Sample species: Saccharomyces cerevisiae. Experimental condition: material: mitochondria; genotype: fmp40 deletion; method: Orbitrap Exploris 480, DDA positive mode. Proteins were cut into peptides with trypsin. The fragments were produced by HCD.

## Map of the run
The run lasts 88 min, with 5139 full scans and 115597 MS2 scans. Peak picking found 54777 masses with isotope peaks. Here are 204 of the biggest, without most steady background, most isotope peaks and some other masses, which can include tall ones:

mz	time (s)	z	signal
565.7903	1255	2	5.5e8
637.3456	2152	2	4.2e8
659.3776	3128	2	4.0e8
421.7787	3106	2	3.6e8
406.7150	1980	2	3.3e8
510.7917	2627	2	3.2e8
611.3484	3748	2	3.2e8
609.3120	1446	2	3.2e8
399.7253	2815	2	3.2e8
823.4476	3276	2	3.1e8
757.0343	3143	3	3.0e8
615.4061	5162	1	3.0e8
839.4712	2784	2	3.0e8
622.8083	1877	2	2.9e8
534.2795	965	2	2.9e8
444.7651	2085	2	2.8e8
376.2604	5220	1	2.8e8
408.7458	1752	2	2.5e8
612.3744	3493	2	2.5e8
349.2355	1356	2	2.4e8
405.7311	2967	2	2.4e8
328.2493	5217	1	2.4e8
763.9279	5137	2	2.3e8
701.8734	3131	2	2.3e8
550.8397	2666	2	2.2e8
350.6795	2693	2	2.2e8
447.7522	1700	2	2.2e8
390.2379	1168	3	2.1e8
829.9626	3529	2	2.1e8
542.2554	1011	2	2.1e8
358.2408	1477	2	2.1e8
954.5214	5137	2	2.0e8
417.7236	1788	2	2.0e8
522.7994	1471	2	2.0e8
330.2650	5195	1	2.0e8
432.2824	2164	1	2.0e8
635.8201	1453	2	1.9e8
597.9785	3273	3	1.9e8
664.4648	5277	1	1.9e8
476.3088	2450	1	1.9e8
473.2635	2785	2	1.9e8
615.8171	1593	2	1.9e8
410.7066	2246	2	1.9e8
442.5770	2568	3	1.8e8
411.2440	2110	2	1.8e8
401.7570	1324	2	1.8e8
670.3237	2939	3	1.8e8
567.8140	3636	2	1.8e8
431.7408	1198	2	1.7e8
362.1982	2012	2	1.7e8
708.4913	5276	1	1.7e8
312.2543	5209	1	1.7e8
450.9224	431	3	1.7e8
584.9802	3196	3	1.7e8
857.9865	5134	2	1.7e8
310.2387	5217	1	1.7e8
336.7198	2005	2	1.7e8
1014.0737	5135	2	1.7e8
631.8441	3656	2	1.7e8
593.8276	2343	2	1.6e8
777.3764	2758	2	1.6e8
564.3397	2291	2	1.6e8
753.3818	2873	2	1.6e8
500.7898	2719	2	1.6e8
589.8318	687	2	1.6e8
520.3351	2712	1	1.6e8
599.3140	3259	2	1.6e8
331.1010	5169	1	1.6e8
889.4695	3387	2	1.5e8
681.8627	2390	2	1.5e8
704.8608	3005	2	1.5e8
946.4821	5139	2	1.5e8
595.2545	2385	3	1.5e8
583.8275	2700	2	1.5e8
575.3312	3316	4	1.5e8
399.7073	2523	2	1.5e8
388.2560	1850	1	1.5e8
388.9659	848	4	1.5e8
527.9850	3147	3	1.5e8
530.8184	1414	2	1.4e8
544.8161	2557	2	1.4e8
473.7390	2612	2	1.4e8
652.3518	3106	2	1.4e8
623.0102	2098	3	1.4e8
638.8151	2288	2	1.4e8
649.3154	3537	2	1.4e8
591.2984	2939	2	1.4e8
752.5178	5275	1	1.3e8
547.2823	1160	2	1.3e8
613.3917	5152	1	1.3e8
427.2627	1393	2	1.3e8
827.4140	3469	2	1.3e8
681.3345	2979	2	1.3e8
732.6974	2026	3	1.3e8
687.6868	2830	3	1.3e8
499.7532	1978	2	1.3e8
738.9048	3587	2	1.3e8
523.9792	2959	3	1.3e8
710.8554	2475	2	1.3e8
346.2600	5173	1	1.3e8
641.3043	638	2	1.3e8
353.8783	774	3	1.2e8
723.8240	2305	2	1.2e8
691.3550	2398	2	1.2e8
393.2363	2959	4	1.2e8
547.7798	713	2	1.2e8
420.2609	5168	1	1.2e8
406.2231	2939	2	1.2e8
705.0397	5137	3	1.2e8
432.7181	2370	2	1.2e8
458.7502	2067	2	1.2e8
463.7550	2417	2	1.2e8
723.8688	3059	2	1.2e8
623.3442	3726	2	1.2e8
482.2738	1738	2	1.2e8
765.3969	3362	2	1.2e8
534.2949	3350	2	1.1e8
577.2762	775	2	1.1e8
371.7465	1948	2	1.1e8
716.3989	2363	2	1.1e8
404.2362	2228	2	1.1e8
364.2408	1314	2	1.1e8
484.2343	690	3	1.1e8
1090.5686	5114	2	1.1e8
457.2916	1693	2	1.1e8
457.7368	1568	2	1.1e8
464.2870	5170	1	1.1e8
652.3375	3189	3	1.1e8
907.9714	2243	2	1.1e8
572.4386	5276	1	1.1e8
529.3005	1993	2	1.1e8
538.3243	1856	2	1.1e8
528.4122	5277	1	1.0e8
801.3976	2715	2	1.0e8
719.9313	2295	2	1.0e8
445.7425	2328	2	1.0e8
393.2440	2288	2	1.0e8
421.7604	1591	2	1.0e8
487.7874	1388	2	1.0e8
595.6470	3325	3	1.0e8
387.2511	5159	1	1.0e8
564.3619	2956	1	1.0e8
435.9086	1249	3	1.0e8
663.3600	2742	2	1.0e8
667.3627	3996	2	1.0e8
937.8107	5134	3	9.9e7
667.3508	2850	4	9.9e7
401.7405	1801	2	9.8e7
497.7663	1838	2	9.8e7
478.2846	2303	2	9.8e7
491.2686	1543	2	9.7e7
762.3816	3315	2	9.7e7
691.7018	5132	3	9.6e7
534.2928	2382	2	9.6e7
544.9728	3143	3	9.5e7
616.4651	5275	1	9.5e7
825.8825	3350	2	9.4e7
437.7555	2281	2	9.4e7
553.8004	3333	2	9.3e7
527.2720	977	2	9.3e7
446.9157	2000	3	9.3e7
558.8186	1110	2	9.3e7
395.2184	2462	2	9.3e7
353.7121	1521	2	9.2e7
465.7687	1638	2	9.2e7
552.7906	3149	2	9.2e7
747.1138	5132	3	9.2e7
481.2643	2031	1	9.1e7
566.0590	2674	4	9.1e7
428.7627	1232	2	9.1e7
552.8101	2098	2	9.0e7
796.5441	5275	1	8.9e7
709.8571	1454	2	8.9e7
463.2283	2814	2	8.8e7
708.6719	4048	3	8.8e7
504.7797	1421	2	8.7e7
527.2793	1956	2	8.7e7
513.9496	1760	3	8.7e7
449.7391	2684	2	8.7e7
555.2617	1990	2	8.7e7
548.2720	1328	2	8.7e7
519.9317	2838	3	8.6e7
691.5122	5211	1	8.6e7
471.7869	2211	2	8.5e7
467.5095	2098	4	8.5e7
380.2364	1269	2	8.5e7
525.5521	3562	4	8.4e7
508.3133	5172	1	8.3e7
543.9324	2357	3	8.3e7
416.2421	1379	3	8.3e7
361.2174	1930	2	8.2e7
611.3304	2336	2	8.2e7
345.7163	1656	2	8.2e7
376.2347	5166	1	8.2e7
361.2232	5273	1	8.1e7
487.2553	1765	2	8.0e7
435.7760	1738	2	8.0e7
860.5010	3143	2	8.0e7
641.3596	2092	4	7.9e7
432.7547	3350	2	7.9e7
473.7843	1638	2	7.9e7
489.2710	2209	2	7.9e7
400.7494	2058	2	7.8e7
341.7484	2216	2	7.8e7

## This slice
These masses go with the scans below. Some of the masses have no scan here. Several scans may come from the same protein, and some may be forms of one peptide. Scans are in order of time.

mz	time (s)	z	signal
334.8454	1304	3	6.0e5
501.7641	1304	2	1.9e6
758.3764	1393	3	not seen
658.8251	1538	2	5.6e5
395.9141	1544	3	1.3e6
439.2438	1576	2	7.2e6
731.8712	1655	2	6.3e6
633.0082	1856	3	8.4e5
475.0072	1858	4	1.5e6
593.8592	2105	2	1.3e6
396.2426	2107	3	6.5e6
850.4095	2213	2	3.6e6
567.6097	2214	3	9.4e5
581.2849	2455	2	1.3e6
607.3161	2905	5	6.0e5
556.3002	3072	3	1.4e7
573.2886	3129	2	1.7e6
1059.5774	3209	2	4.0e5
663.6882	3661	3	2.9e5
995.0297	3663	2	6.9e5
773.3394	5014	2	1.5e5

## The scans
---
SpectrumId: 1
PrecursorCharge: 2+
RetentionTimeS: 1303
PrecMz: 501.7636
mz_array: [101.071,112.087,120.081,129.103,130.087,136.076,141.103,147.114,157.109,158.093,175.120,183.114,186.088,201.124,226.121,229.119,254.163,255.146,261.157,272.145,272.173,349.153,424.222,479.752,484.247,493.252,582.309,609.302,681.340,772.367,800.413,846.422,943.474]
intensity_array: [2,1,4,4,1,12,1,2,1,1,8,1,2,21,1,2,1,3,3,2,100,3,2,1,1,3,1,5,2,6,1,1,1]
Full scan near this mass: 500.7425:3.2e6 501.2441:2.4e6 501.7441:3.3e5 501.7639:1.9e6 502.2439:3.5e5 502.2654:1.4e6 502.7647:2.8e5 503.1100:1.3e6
Peak assignments: 175.12 = y1 +R, 582.31 = y4 +PYF, 846.42 = y6 +YT, 681.34 = b5, 157.11 = y1-H2O, 158.09 = y1-NH3, 493.25 = prec-NH3++, 112.09 = Imm-R-NH3, 120.08 = Imm-F, 136.08 = Imm-Y
Leading candidate: RYTPYFR
Confidence in the match: very strong
Alternatives: none in contention

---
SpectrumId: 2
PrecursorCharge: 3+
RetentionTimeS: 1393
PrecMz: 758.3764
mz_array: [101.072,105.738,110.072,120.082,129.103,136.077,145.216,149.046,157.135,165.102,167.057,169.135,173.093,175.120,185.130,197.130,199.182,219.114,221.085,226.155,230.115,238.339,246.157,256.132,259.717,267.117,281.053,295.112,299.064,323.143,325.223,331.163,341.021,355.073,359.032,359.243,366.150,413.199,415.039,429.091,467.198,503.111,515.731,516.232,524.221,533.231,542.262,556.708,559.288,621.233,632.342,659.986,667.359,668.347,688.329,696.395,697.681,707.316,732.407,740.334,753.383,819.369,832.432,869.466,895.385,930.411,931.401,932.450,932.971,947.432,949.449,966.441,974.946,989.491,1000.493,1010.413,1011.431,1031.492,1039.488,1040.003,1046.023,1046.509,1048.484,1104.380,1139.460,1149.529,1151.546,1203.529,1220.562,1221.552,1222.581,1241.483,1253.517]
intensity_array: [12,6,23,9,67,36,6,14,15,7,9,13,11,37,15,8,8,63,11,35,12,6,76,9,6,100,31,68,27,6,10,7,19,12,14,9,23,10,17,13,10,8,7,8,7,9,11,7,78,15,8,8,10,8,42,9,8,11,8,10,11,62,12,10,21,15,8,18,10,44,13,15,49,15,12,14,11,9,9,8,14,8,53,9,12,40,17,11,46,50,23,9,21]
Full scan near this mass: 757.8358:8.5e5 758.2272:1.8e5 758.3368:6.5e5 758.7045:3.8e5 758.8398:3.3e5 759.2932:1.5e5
Peak assignments: 175.12 = y1 +R, 895.39 = y8, 1010.41 = y9 +D, 1139.46 = y10 +E, 1253.52 = y11 +N, 974.95 = y17++, 197.13 = b2 +VP, 325.22 = b3 +K, 632.34 = b11++, 966.44 = y17-NH3++, 169.14 = a2
Leading candidate: VPKPLEDLKNEDSTSNSEDR
Confidence in the match: weak
Alternatives: none in contention

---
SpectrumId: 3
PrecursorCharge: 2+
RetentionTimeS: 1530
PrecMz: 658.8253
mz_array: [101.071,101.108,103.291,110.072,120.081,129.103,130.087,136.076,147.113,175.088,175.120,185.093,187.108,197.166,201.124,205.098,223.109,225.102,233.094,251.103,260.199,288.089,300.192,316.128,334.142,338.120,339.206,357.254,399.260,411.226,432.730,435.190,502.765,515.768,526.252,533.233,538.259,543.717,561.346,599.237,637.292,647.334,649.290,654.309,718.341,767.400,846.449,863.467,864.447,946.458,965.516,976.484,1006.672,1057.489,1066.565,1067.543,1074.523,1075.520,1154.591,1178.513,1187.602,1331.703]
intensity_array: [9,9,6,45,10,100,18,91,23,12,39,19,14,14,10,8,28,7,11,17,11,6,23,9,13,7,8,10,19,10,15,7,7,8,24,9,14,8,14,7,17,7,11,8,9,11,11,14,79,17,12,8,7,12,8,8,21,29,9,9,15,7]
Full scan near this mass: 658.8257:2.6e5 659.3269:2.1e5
Peak assignments: 147.11 = y1 +K, 411.23 = y3 +TY, 526.25 = y4 +N(deam), 654.31 = y5 +Q, 767.40 = y6 +L, 864.45 = y7 +P, 432.73 = y7++, 251.10 = b2 +YS, 129.10 = y1-H2O, 130.09 = y1-NH3, 637.29 = y5-NH3, 846.45 = y7-H2O, 233.09 = b2-H2O, 334.14 = b3-H2O, 435.19 = b4-H2O, 223.11 = a2, 339.21 = internal PLQ, 718.34 = internal PLQN(deam)TY, 101.07 = Imm-Q, 101.11 = Imm-K, 136.08 = Imm-Y
Leading candidate: YSTTPLQN(deam)TYK
Confidence in the match: very strong
Alternatives: none in contention

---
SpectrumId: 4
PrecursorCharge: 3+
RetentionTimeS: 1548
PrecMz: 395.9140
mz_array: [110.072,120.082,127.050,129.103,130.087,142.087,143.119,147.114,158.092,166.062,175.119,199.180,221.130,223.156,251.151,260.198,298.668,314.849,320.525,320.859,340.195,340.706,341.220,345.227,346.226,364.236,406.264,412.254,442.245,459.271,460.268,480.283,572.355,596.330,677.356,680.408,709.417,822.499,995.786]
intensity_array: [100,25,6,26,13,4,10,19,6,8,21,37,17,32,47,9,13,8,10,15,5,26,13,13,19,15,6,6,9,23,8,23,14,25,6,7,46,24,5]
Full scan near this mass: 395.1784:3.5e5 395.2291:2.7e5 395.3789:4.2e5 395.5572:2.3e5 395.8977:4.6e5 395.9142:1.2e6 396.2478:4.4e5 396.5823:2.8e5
Peak assignments: 175.12 = y1 +R, 345.23 = y3 +GL, 459.27 = y4 +N, 596.33 = y5 +H, 298.67 = y5++, 709.42 = y6 +L, 822.50 = y7 +L, 480.28 = y8++ +H, 320.53 = y8+++, 364.24 = b3 +LIH, 158.09 = y1-NH3, 442.25 = y4-NH3, 346.23 = b3-H2O, 412.25 = b7-H2O++, 199.18 = a2, 223.16 = internal IH-CO, 251.15 = internal IH, 110.07 = Imm-H
Leading candidate: LIHLLHNGLR
Confidence in the match: very strong
Alternatives: none in contention

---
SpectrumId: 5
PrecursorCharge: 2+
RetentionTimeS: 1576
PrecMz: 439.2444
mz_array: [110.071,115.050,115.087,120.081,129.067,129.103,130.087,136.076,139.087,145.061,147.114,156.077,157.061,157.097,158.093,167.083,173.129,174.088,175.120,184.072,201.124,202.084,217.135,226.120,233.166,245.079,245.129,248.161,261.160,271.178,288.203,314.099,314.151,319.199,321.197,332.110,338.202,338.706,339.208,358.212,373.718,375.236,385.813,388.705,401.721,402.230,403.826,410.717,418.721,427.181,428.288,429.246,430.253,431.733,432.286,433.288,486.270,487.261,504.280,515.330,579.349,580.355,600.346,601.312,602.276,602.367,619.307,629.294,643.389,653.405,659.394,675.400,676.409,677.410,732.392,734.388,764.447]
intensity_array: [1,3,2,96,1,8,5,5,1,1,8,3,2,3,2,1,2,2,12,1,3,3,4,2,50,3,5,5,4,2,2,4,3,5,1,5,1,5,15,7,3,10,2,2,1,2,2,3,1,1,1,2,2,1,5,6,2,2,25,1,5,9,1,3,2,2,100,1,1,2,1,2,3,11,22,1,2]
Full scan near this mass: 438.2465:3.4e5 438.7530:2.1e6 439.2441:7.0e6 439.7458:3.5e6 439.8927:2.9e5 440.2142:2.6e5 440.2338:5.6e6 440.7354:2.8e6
Peak assignments: 147.11 = y1 +K, 248.16 = y2 +T, 319.20 = y3 +A, 432.29 = y4 +L, 579.35 = y5 +F, 676.41 = y6 +P, 338.71 = y6++, 115.05 = b2 +GG, 202.08 = b3 +S, 129.10 = y1-H2O, 130.09 = y1-NH3, 401.72 = y8-H2O++, 184.07 = b3-H2O, 174.09 = a3, 358.21 = internal PFL, 120.08 = Imm-F
Leading candidate: GGSPFLATK
Confidence in the match: very strong
Alternatives: none in contention
Apparently also in the isolation window: FIDESIR (2+), giving 175.12 = y1, 261.16 = b2, 288.20 = y2, 375.24 = y3, 504.28 = y4, 619.31 = y5, 732.39 = y6

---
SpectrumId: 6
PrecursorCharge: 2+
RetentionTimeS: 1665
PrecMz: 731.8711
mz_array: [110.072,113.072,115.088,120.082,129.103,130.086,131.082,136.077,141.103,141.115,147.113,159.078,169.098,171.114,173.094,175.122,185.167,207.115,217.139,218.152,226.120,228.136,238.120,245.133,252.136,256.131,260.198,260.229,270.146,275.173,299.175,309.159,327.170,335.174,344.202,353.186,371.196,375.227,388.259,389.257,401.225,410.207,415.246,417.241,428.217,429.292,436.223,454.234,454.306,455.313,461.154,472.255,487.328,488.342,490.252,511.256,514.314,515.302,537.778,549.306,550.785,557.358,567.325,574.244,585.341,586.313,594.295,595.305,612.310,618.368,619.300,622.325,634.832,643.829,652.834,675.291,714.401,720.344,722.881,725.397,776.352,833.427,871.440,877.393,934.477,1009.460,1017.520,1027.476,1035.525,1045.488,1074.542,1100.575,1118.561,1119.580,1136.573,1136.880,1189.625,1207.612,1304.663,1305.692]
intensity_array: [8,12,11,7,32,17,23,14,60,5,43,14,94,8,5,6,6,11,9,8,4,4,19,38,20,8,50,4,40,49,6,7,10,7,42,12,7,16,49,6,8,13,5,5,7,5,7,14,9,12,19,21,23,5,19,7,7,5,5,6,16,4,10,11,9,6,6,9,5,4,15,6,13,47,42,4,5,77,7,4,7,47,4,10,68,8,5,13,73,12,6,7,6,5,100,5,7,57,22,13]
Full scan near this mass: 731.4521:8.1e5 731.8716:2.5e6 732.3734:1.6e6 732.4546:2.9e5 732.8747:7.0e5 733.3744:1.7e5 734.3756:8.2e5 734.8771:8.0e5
Peak assignments: 147.11 = y1 +K, 260.20 = y2 +I, 375.23 = y3 +D, 490.25 = y4 +D, 619.30 = y5 +E, 720.34 = y6 +T, 833.43 = y7 +I, 934.48 = y8 +T, 1035.53 = y9 +T, 1136.57 = y10 +T, 1207.61 = y11 +A, 1304.66 = y12 +P, 652.83 = y12++, 159.08 = b2 +GT, 256.13 = b3 +P, 327.17 = b4 +A, 428.22 = b5 +T, 129.10 = y1-H2O, 130.09 = y1-NH3, 1017.52 = y9-H2O, 1118.56 = y10-H2O, 595.31 = y11-H2O++, 643.83 = y12-H2O++, 238.12 = b3-H2O, 309.16 = b4-H2O, 410.21 = b5-H2O, 511.26 = b6-H2O, 131.08 = a2, 228.14 = a3, 299.18 = a4, 141.10 = internal PA-CO, 169.10 = internal PA, 173.09 = internal AT, 252.14 = internal TPA-H2O, 270.15 = internal TPA, 371.20 = internal TPAT, 461.15 = internal TEDD
Leading candidate: GTPATTTITEDDIK
Confidence in the match: very strong
Alternatives: none in contention

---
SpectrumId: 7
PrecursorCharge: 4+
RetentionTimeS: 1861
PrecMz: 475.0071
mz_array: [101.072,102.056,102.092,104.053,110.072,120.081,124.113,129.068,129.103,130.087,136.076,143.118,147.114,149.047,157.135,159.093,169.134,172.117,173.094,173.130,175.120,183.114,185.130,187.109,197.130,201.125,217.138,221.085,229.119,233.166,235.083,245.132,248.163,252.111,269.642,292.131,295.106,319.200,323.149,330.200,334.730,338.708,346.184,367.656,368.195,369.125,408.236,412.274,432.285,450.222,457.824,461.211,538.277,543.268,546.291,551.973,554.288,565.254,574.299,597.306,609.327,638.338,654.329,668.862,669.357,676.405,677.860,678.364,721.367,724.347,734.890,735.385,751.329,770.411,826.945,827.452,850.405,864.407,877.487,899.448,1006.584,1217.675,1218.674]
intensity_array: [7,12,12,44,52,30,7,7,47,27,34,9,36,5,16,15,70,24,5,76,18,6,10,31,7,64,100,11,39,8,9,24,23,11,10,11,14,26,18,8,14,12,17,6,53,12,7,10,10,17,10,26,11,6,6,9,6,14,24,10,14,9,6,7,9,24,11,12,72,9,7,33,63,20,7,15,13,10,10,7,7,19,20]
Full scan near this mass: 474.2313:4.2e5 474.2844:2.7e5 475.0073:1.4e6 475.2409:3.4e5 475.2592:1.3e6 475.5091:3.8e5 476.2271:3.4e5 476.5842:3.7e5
Against scan 5, the neutral mass is about 1019.53 Da heavier. Recurring here: that scan's y1, y2, y3, y4, y6 and y6++.
Peak assignments: 147.11 = y1 +K, 248.16 = y2 +T, 319.20 = y3 +A, 432.29 = y4 +L, 676.41 = y6 +PF, 338.71 = y6++, 877.49 = y9 +GGS, 1217.68 = y12 +PDK, 609.33 = y12++, 677.86 = y13++ +H, 734.89 = y14++ +N, 770.41 = y15++ +A, 826.95 = y16++ +L, 245.13 = b2 +IM, 129.10 = y1-H2O, 130.09 = y1-NH3, 330.20 = y6-NH3++, 668.86 = y13-H2O++, 669.36 = y13-NH3++, 217.14 = a2, 323.15 = internal ANH, 104.05 = Imm-M, 110.07 = Imm-H, 120.08 = Imm-F, 678.36 = y13++ 13C, 1218.67 = y12 13C
Leading candidate: IMLANHPDKGGSPFLATK
Confidence in the match: very strong
Alternatives: none in contention

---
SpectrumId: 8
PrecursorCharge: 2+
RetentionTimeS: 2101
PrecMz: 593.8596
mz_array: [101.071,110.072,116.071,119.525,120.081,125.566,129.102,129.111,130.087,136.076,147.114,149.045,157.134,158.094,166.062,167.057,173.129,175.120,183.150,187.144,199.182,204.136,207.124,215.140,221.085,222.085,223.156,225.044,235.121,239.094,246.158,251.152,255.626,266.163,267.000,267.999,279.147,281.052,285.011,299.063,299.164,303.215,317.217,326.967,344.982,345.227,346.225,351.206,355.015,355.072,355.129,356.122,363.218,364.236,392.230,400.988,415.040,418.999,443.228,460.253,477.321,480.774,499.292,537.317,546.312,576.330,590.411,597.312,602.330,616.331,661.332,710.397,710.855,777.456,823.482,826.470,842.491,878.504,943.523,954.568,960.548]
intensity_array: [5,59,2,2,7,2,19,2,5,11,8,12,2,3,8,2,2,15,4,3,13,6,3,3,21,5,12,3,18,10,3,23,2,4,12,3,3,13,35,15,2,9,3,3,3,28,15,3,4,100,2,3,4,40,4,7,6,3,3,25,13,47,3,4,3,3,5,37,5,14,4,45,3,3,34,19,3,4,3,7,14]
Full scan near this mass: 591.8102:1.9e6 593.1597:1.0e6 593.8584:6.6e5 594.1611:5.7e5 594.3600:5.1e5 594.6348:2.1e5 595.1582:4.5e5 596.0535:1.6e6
Relative to scan 4, this peptide measures about 0.98 Da heavier. Recurring here: scan 4's b3, y1 and y3. Moved by the same mass, divided by the ion's charge: that scan's y4 to 460.25, y5 to 597.31, y6 to 710.40, y7 to 823.48, y8++ to 480.77.
Peak assignments: 175.12 = y1 +R, 345.23 = y3 +GL, 460.25 = y4 +N(deam), 597.31 = y5 +H, 710.40 = y6 +L, 823.48 = y7 +L, 960.55 = y8 +H, 480.77 = y8++, 537.32 = y9++ +I, 364.24 = b3 +LIH, 477.32 = b4 +L, 842.49 = b7 +LHN(deam), 158.09 = y1-NH3, 443.23 = y4-NH3, 943.52 = y8-NH3, 346.23 = b3-H2O, 199.18 = a2, 223.16 = internal IH-CO, 251.15 = internal IH, 110.07 = Imm-H
Leading candidate: LIHLLHN(deam)GLR
Confidence in the match: very strong
Alternatives: none in contention

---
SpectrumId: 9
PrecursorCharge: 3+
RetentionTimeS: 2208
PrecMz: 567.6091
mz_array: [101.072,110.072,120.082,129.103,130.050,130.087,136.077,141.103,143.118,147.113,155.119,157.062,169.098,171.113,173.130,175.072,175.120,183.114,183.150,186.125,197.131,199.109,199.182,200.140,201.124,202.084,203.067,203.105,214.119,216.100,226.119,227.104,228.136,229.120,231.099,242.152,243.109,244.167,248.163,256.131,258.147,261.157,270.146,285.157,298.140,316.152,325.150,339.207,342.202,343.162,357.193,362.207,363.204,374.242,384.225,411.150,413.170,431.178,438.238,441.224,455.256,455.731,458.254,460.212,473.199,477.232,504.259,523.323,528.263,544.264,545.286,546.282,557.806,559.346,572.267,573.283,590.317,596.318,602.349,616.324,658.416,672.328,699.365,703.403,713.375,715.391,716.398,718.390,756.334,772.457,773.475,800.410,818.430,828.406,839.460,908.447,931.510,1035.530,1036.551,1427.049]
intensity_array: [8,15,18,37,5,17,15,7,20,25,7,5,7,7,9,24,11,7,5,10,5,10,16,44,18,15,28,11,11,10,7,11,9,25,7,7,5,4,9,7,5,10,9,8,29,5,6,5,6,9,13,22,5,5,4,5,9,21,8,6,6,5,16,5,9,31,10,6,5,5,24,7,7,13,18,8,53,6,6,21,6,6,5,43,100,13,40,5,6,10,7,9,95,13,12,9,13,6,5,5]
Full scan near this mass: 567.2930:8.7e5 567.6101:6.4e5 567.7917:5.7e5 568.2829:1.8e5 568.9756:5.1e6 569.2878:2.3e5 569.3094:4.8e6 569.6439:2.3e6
Peak assignments: 175.12 = y1 +R, 458.25 = y3 +PW, 545.29 = y4 +S, 616.32 = y5 +A, 713.38 = y6 +P, 357.19 = y6++, 828.41 = y7 +D, 231.10 = b2 +TE, 473.20 = b4 +QN, 572.27 = b5 +V, 441.22 = y3-NH3, 528.26 = y4-NH3, 455.73 = y8-NH3++, 203.11 = a2, 101.07 = Imm-Q
Leading candidate: TEQNVSNVDPASPWR at M+1
Confidence in the match: very strong
Alternatives: none in contention

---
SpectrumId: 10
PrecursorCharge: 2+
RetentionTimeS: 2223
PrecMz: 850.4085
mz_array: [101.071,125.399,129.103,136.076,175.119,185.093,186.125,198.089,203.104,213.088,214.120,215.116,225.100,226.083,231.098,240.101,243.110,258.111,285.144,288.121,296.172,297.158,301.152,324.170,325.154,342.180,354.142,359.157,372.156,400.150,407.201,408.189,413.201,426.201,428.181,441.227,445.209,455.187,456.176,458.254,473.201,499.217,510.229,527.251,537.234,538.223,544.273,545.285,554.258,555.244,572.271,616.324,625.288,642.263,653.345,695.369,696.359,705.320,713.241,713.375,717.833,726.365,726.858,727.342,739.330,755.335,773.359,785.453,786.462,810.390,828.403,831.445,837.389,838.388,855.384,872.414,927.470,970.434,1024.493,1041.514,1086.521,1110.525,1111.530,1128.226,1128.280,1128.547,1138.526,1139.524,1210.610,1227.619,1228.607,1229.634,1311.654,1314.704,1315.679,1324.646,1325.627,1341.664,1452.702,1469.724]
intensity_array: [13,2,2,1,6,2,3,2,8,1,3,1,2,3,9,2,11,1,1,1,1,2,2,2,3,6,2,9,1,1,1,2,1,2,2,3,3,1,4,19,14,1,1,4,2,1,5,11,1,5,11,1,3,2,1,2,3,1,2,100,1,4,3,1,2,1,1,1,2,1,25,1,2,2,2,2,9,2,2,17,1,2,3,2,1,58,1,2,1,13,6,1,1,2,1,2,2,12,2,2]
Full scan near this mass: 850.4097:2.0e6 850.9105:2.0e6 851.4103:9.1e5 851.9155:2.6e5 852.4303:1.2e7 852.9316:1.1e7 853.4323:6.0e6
Peak assignments: 175.12 = y1 +R, 458.25 = y3 +PW, 545.29 = y4 +S, 616.32 = y5 +A, 713.38 = y6 +P, 828.40 = y7 +D, 927.47 = y8 +V, 1041.51 = y9 +N, 1128.55 = y10 +S, 1227.62 = y11 +V, 1341.66 = y12 +N, 1469.72 = y13 +Q, 231.10 = b2 +TE, 359.16 = b3 +Q, 473.20 = b4 +N, 572.27 = b5 +V, 872.41 = b8 +SNV, 441.23 = y3-NH3, 695.37 = y6-H2O, 810.39 = y7-H2O, 1024.49 = y9-NH3, 1111.53 = y10-NH3, 1324.65 = y12-NH3, 1452.70 = y13-NH3, 726.37 = y13-H2O++, 213.09 = b2-H2O, 455.19 = b4-H2O, 456.18 = b4-NH3, 554.26 = b5-H2O, 555.24 = b5-NH3, 755.34 = b7-H2O, 855.38 = b8-NH3, 203.10 = a2, 445.21 = a4, 544.27 = a5, 185.09 = internal SP, 186.13 = internal NV-CO, 214.12 = internal NV, 215.12 = internal QN-CO, 240.10 = internal EQ-H2O, 243.11 = internal QN, 258.11 = internal EQ, 301.15 = internal NVS, 342.18 = internal QNV, 426.20 = internal NVDP, 101.07 = Imm-Q
Leading candidate: TEQNVSNVDPASPWR
Confidence in the match: very strong
Alternatives: none in contention

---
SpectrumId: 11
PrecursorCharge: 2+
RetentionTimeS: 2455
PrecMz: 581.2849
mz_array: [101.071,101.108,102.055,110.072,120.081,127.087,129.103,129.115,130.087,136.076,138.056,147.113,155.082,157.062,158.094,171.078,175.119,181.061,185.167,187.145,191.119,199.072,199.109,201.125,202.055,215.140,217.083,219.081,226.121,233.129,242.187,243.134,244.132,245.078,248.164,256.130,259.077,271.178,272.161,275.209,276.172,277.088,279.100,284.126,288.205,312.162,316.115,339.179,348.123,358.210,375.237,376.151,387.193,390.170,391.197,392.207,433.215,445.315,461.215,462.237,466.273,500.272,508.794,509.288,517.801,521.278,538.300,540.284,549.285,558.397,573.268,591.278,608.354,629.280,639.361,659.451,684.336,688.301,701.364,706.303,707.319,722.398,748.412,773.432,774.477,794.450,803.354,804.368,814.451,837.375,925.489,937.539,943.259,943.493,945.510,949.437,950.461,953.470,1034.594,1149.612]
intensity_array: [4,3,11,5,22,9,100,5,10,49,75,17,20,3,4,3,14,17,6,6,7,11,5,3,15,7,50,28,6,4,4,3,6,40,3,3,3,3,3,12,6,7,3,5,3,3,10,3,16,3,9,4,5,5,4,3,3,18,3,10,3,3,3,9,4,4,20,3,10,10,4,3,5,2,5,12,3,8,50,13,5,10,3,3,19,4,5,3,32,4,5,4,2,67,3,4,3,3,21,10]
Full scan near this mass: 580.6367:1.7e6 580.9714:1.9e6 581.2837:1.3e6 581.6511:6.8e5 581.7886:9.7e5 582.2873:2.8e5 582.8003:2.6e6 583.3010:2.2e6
Peak assignments: 175.12 = y1 +R, 288.21 = y2 +L, 375.24 = y3 +S, 538.30 = y4 +Y, 701.36 = y5 +Y, 814.45 = y6 +L, 943.49 = y7 +E, 219.08 = b2 +AM(ox), 348.12 = b3 +E, 158.09 = y1-NH3, 271.18 = y2-NH3, 358.21 = y3-NH3, 521.28 = y4-NH3, 684.34 = y5-NH3, 925.49 = y7-H2O, 155.08 = b2-CH4SO, 284.13 = b3-CH4SO, 549.29 = prec-CH4SO++, 390.17 = internal M(ox)EL, 102.06 = Imm-E, 129.12 = Imm-R, 136.08 = Imm-Y
Leading candidate: AM(ox)ELYYSLR
Confidence in the match: very strong
Alternatives: none in contention

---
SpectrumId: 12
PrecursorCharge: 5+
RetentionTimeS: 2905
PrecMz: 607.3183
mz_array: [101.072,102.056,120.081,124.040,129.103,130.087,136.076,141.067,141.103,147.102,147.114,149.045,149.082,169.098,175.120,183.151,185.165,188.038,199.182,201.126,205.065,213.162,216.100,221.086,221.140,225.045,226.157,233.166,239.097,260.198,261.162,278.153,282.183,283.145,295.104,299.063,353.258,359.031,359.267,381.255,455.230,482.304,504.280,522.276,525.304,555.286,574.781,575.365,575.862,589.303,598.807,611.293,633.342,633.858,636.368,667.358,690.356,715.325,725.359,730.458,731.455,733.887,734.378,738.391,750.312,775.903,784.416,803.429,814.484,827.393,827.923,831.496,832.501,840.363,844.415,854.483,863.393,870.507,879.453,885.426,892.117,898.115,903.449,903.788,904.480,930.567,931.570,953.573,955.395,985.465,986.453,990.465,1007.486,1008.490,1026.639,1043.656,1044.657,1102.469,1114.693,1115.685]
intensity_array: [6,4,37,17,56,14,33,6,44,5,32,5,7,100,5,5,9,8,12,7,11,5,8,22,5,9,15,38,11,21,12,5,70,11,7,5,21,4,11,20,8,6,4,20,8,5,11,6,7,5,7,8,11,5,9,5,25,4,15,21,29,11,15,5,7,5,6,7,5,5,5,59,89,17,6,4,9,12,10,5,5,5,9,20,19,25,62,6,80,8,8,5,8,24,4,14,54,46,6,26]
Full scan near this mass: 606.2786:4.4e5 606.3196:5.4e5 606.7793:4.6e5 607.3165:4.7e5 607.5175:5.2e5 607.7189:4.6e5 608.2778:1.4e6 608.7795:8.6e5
Peak assignments: 147.11 = y1 +K, 260.20 = y2 +L, 525.30 = y8++, 633.34 = y10++ +SE, 690.36 = y11++ +N, 733.89 = y12++ +S, 784.42 = y13++ +T, 827.92 = y14++ +S, 885.43 = y15++ +D, 903.45 = y23+++, 129.10 = y1-H2O, 130.09 = y1-NH3, 725.36 = y12-NH3++, 775.90 = y13-NH3++, 102.06 = Imm-E, 136.08 = Imm-Y, 903.79 = y23+++ 13C
Leading candidate: VPKPLEDLKNEDSTSNSEDRIELYLK
Confidence in the match: strong
Alternatives: none in contention
Apparently also in the isolation window: IFDDNSYWR (2+), giving 175.12 = y1, 261.16 = b2, 611.29 = y4, 840.36 = y6, 955.40 = y7, 1102.47 = y8

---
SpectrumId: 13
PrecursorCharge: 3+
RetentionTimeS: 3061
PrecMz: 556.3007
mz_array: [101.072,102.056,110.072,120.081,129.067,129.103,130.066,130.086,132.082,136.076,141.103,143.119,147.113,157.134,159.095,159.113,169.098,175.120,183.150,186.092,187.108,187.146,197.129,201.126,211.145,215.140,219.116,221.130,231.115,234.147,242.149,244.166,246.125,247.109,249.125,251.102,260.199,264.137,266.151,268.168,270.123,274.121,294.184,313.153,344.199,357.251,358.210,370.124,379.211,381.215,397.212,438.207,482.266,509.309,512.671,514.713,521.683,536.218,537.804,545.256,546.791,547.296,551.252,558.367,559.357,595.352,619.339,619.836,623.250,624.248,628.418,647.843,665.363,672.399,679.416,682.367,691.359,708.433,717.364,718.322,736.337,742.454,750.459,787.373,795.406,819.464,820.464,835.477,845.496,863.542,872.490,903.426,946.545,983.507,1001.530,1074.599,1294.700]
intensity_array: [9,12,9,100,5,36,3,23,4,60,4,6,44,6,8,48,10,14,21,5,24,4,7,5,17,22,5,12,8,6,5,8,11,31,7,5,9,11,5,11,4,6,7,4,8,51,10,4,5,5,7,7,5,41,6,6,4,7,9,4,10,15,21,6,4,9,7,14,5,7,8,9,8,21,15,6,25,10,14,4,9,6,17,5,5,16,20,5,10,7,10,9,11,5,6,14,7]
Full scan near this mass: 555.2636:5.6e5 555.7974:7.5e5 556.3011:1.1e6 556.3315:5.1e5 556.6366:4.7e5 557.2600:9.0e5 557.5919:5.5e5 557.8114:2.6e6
Peak assignments: 147.11 = y1 +K, 294.18 = y2 +F, 381.22 = y3 +S, 482.27 = y4 +T, 595.35 = y5 +L, 708.43 = y6 +L, 845.50 = y7 +H, 946.55 = y8 +T, 1074.60 = y10 +GA, 537.80 = y10++, 619.34 = y11++ +Y, 1294.70 = y12 +G, 647.84 = y12++, 691.36 = y13++ +S, 187.11 = b2 +VS, 129.10 = y1-H2O, 130.09 = y1-NH3, 682.37 = y13-H2O++, 169.10 = b2-H2O, 268.17 = b3-H2O, 159.11 = a2, 110.07 = Imm-H, 120.08 = Imm-F, 136.08 = Imm-Y
Leading candidate: VSVSGYGATHLLTSFK
Confidence in the match: very strong
Alternatives: none in contention

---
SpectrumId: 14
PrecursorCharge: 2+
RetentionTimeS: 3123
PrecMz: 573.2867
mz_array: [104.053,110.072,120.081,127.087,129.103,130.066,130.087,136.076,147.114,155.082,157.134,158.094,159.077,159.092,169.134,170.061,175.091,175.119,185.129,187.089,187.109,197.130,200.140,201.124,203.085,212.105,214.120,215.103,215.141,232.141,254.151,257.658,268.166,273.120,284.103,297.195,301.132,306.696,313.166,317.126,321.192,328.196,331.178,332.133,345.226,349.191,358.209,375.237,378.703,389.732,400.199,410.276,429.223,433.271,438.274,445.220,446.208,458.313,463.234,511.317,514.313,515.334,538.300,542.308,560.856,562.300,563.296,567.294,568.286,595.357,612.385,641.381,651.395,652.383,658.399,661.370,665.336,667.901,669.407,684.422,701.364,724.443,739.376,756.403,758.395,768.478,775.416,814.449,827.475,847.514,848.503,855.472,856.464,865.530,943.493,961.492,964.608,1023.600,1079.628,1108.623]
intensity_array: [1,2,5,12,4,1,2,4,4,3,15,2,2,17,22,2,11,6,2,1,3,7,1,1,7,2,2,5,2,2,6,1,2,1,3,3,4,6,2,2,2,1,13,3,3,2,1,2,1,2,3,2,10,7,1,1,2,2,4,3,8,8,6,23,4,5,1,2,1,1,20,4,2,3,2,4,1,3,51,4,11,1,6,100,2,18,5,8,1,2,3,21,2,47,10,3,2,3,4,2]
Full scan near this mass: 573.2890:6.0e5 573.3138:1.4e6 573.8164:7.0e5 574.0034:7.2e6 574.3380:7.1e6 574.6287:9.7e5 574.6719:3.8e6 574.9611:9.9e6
Relative to scan 11, this peptide measures about 16.00 Da lighter. The peaks in common include that scan's y1, y3, y4, y5, y6 and y7. Shifted by that mass: that scan's b2 to 203.09, b3 to 332.13.
Peak assignments: 175.12 = y1 +R, 375.24 = y3 +SL, 538.30 = y4 +Y, 701.36 = y5 +Y, 814.45 = y6 +L, 943.49 = y7 +E, 203.09 = b2 +AM, 332.13 = b3 +E, 158.09 = y1-NH3, 358.21 = y3-NH3, 175.09 = a2, 104.05 = Imm-M, 136.08 = Imm-Y
Leading candidate: AMELYYSLR
Confidence in the match: strong
Alternatives: none in contention

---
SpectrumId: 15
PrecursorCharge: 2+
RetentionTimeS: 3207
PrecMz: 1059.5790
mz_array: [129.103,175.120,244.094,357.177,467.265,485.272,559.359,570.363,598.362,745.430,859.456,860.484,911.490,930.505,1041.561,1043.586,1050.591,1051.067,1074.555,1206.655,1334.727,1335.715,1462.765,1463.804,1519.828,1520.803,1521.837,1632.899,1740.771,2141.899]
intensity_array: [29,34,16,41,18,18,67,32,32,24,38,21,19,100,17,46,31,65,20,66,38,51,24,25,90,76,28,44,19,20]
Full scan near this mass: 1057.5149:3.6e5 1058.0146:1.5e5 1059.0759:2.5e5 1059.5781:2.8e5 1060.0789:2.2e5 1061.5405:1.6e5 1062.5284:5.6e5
Peak assignments: 175.12 = y1 +R, 559.36 = y5, 745.43 = y7 +AD, 859.46 = y8 +N, 930.51 = y9 +A, 1043.59 = y10 +I, 1206.66 = y11 +Y, 1334.73 = y12 +Q, 1462.77 = y13 +Q, 1632.90 = y15 +LG, 485.27 = b4, 598.36 = b5 +L, 911.49 = b8 +GQQ, 1074.56 = b9 +Y, 467.27 = b4-H2O, 570.36 = a5, 244.09 = internal NE, 357.18 = internal LNE
Leading candidate: KLNELGQQYIANADLSALR at M+1
Confidence in the match: very strong
Alternatives: none in contention

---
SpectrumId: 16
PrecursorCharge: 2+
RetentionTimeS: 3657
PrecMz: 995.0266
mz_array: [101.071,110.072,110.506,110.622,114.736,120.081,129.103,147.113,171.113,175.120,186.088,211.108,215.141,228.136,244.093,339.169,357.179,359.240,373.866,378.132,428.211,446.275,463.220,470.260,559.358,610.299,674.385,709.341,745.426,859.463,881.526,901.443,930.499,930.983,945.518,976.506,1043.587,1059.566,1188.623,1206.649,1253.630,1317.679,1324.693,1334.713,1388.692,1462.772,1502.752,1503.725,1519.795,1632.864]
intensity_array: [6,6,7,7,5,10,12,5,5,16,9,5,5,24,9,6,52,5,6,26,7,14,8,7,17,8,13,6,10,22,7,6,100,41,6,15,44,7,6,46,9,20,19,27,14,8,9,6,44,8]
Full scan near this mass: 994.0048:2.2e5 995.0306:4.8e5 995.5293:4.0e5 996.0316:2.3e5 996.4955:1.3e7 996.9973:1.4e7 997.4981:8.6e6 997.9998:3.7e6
Peak assignments: 175.12 = y1 +R, 359.24 = y3 +AL, 446.28 = y4 +S, 559.36 = y5 +L, 674.39 = y6 +D, 745.43 = y7 +A, 859.46 = y8 +N, 930.50 = y9 +A, 1043.59 = y10 +I, 1206.65 = y11 +Y, 1334.71 = y12 +Q, 1462.77 = y13 +Q, 1519.80 = y14 +G, 1632.86 = y15 +L, 228.14 = b2 +LN, 357.18 = b3 +E, 470.26 = b4 +L, 1059.57 = b9, 1188.62 = y11-H2O, 1317.68 = y12-NH3, 1502.75 = y14-NH3, 211.11 = b2-NH3, 339.17 = b3-H2O, 171.11 = internal LG, 186.09 = internal GQ, 244.09 = internal NE, 101.07 = Imm-Q
Leading candidate: LNELGQQYIANADLSALR
Confidence in the match: very strong
Alternatives: none in contention

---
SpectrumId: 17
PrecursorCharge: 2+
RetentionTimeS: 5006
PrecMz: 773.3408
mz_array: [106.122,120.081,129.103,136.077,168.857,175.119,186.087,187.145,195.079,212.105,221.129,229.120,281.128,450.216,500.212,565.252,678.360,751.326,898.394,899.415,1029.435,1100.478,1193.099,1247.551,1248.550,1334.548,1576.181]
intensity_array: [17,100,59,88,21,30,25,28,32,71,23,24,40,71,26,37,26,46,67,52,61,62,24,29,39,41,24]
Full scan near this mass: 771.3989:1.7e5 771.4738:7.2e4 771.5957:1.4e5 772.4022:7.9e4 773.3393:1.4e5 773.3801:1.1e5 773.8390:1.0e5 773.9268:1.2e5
Peak assignments: 175.12 = y1 +R, 450.22 = y4 +SMG, 751.33 = y6 +WD, 898.39 = y7 +F, 1029.44 = y8 +M, 1100.48 = y9 +A, 1247.55 = y10 +F, 212.11 = b2 +NP, 195.08 = b2-NH3, 281.13 = b3-H2O, 120.08 = Imm-F, 1248.55 = y10 13C
Leading candidate: NPSFAMFWDSMGR
Confidence in the match: very strong
Alternatives: none in contention

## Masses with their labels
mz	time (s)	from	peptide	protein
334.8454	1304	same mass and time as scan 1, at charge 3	RYTPYFR	RMD9
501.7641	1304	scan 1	RYTPYFR	RMD9
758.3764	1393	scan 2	VPKPLEDLKNEDSTSNSEDR (uncertain)	-
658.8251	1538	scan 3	YSTTPLQN(deam)TYK	RMD9
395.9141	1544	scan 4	LIHLLHNGLR	RMD9
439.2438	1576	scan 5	GGSPFLATK	PAM18
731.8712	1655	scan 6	GTPATTTITEDDIK	a variant or close relative of RMD9
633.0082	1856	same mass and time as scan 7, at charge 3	IMLANHPDKGGSPFLATK	PAM18
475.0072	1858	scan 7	IMLANHPDKGGSPFLATK	PAM18
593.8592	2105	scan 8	LIHLLHN(deam)GLR	RMD9
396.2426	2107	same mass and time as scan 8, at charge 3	LIHLLHN(deam)GLR	RMD9
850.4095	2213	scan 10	TEQNVSNVDPASPWR	a variant or close relative of RMD9
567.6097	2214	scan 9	TEQNVSNVDPASPWR at M+1	a variant or close relative of RMD9
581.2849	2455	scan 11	AM(ox)ELYYSLR	RMD9
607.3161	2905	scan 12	VPKPLEDLKNEDSTSNSEDRIELYLK	RMD9 (or a close relative)
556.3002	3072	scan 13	VSVSGYGATHLLTSFK	RMD9
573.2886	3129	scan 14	AMELYYSLR	RMD9
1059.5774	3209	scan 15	KLNELGQQYIANADLSALR at M+1	RMD9
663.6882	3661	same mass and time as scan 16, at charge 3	LNELGQQYIANADLSALR	RMD9
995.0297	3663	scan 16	LNELGQQYIANADLSALR	RMD9
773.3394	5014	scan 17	NPSFAMFWDSMGR	RMD9

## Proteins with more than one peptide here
- Scans 1, 3, 4, 6, 8, 9, 10, 11, 12, 13, 14, 15, 16 and 17: 11 peptides of RNA-binding protein RMD9, mitochondrial (RMD9, P53140) or of its close relatives.
- Scans 5 and 7: 2 peptides of Mitochondrial import inner membrane translocase subunit TIM14 (PAM18, Q07914). These scans cover residues 136-153 of its 168 residues.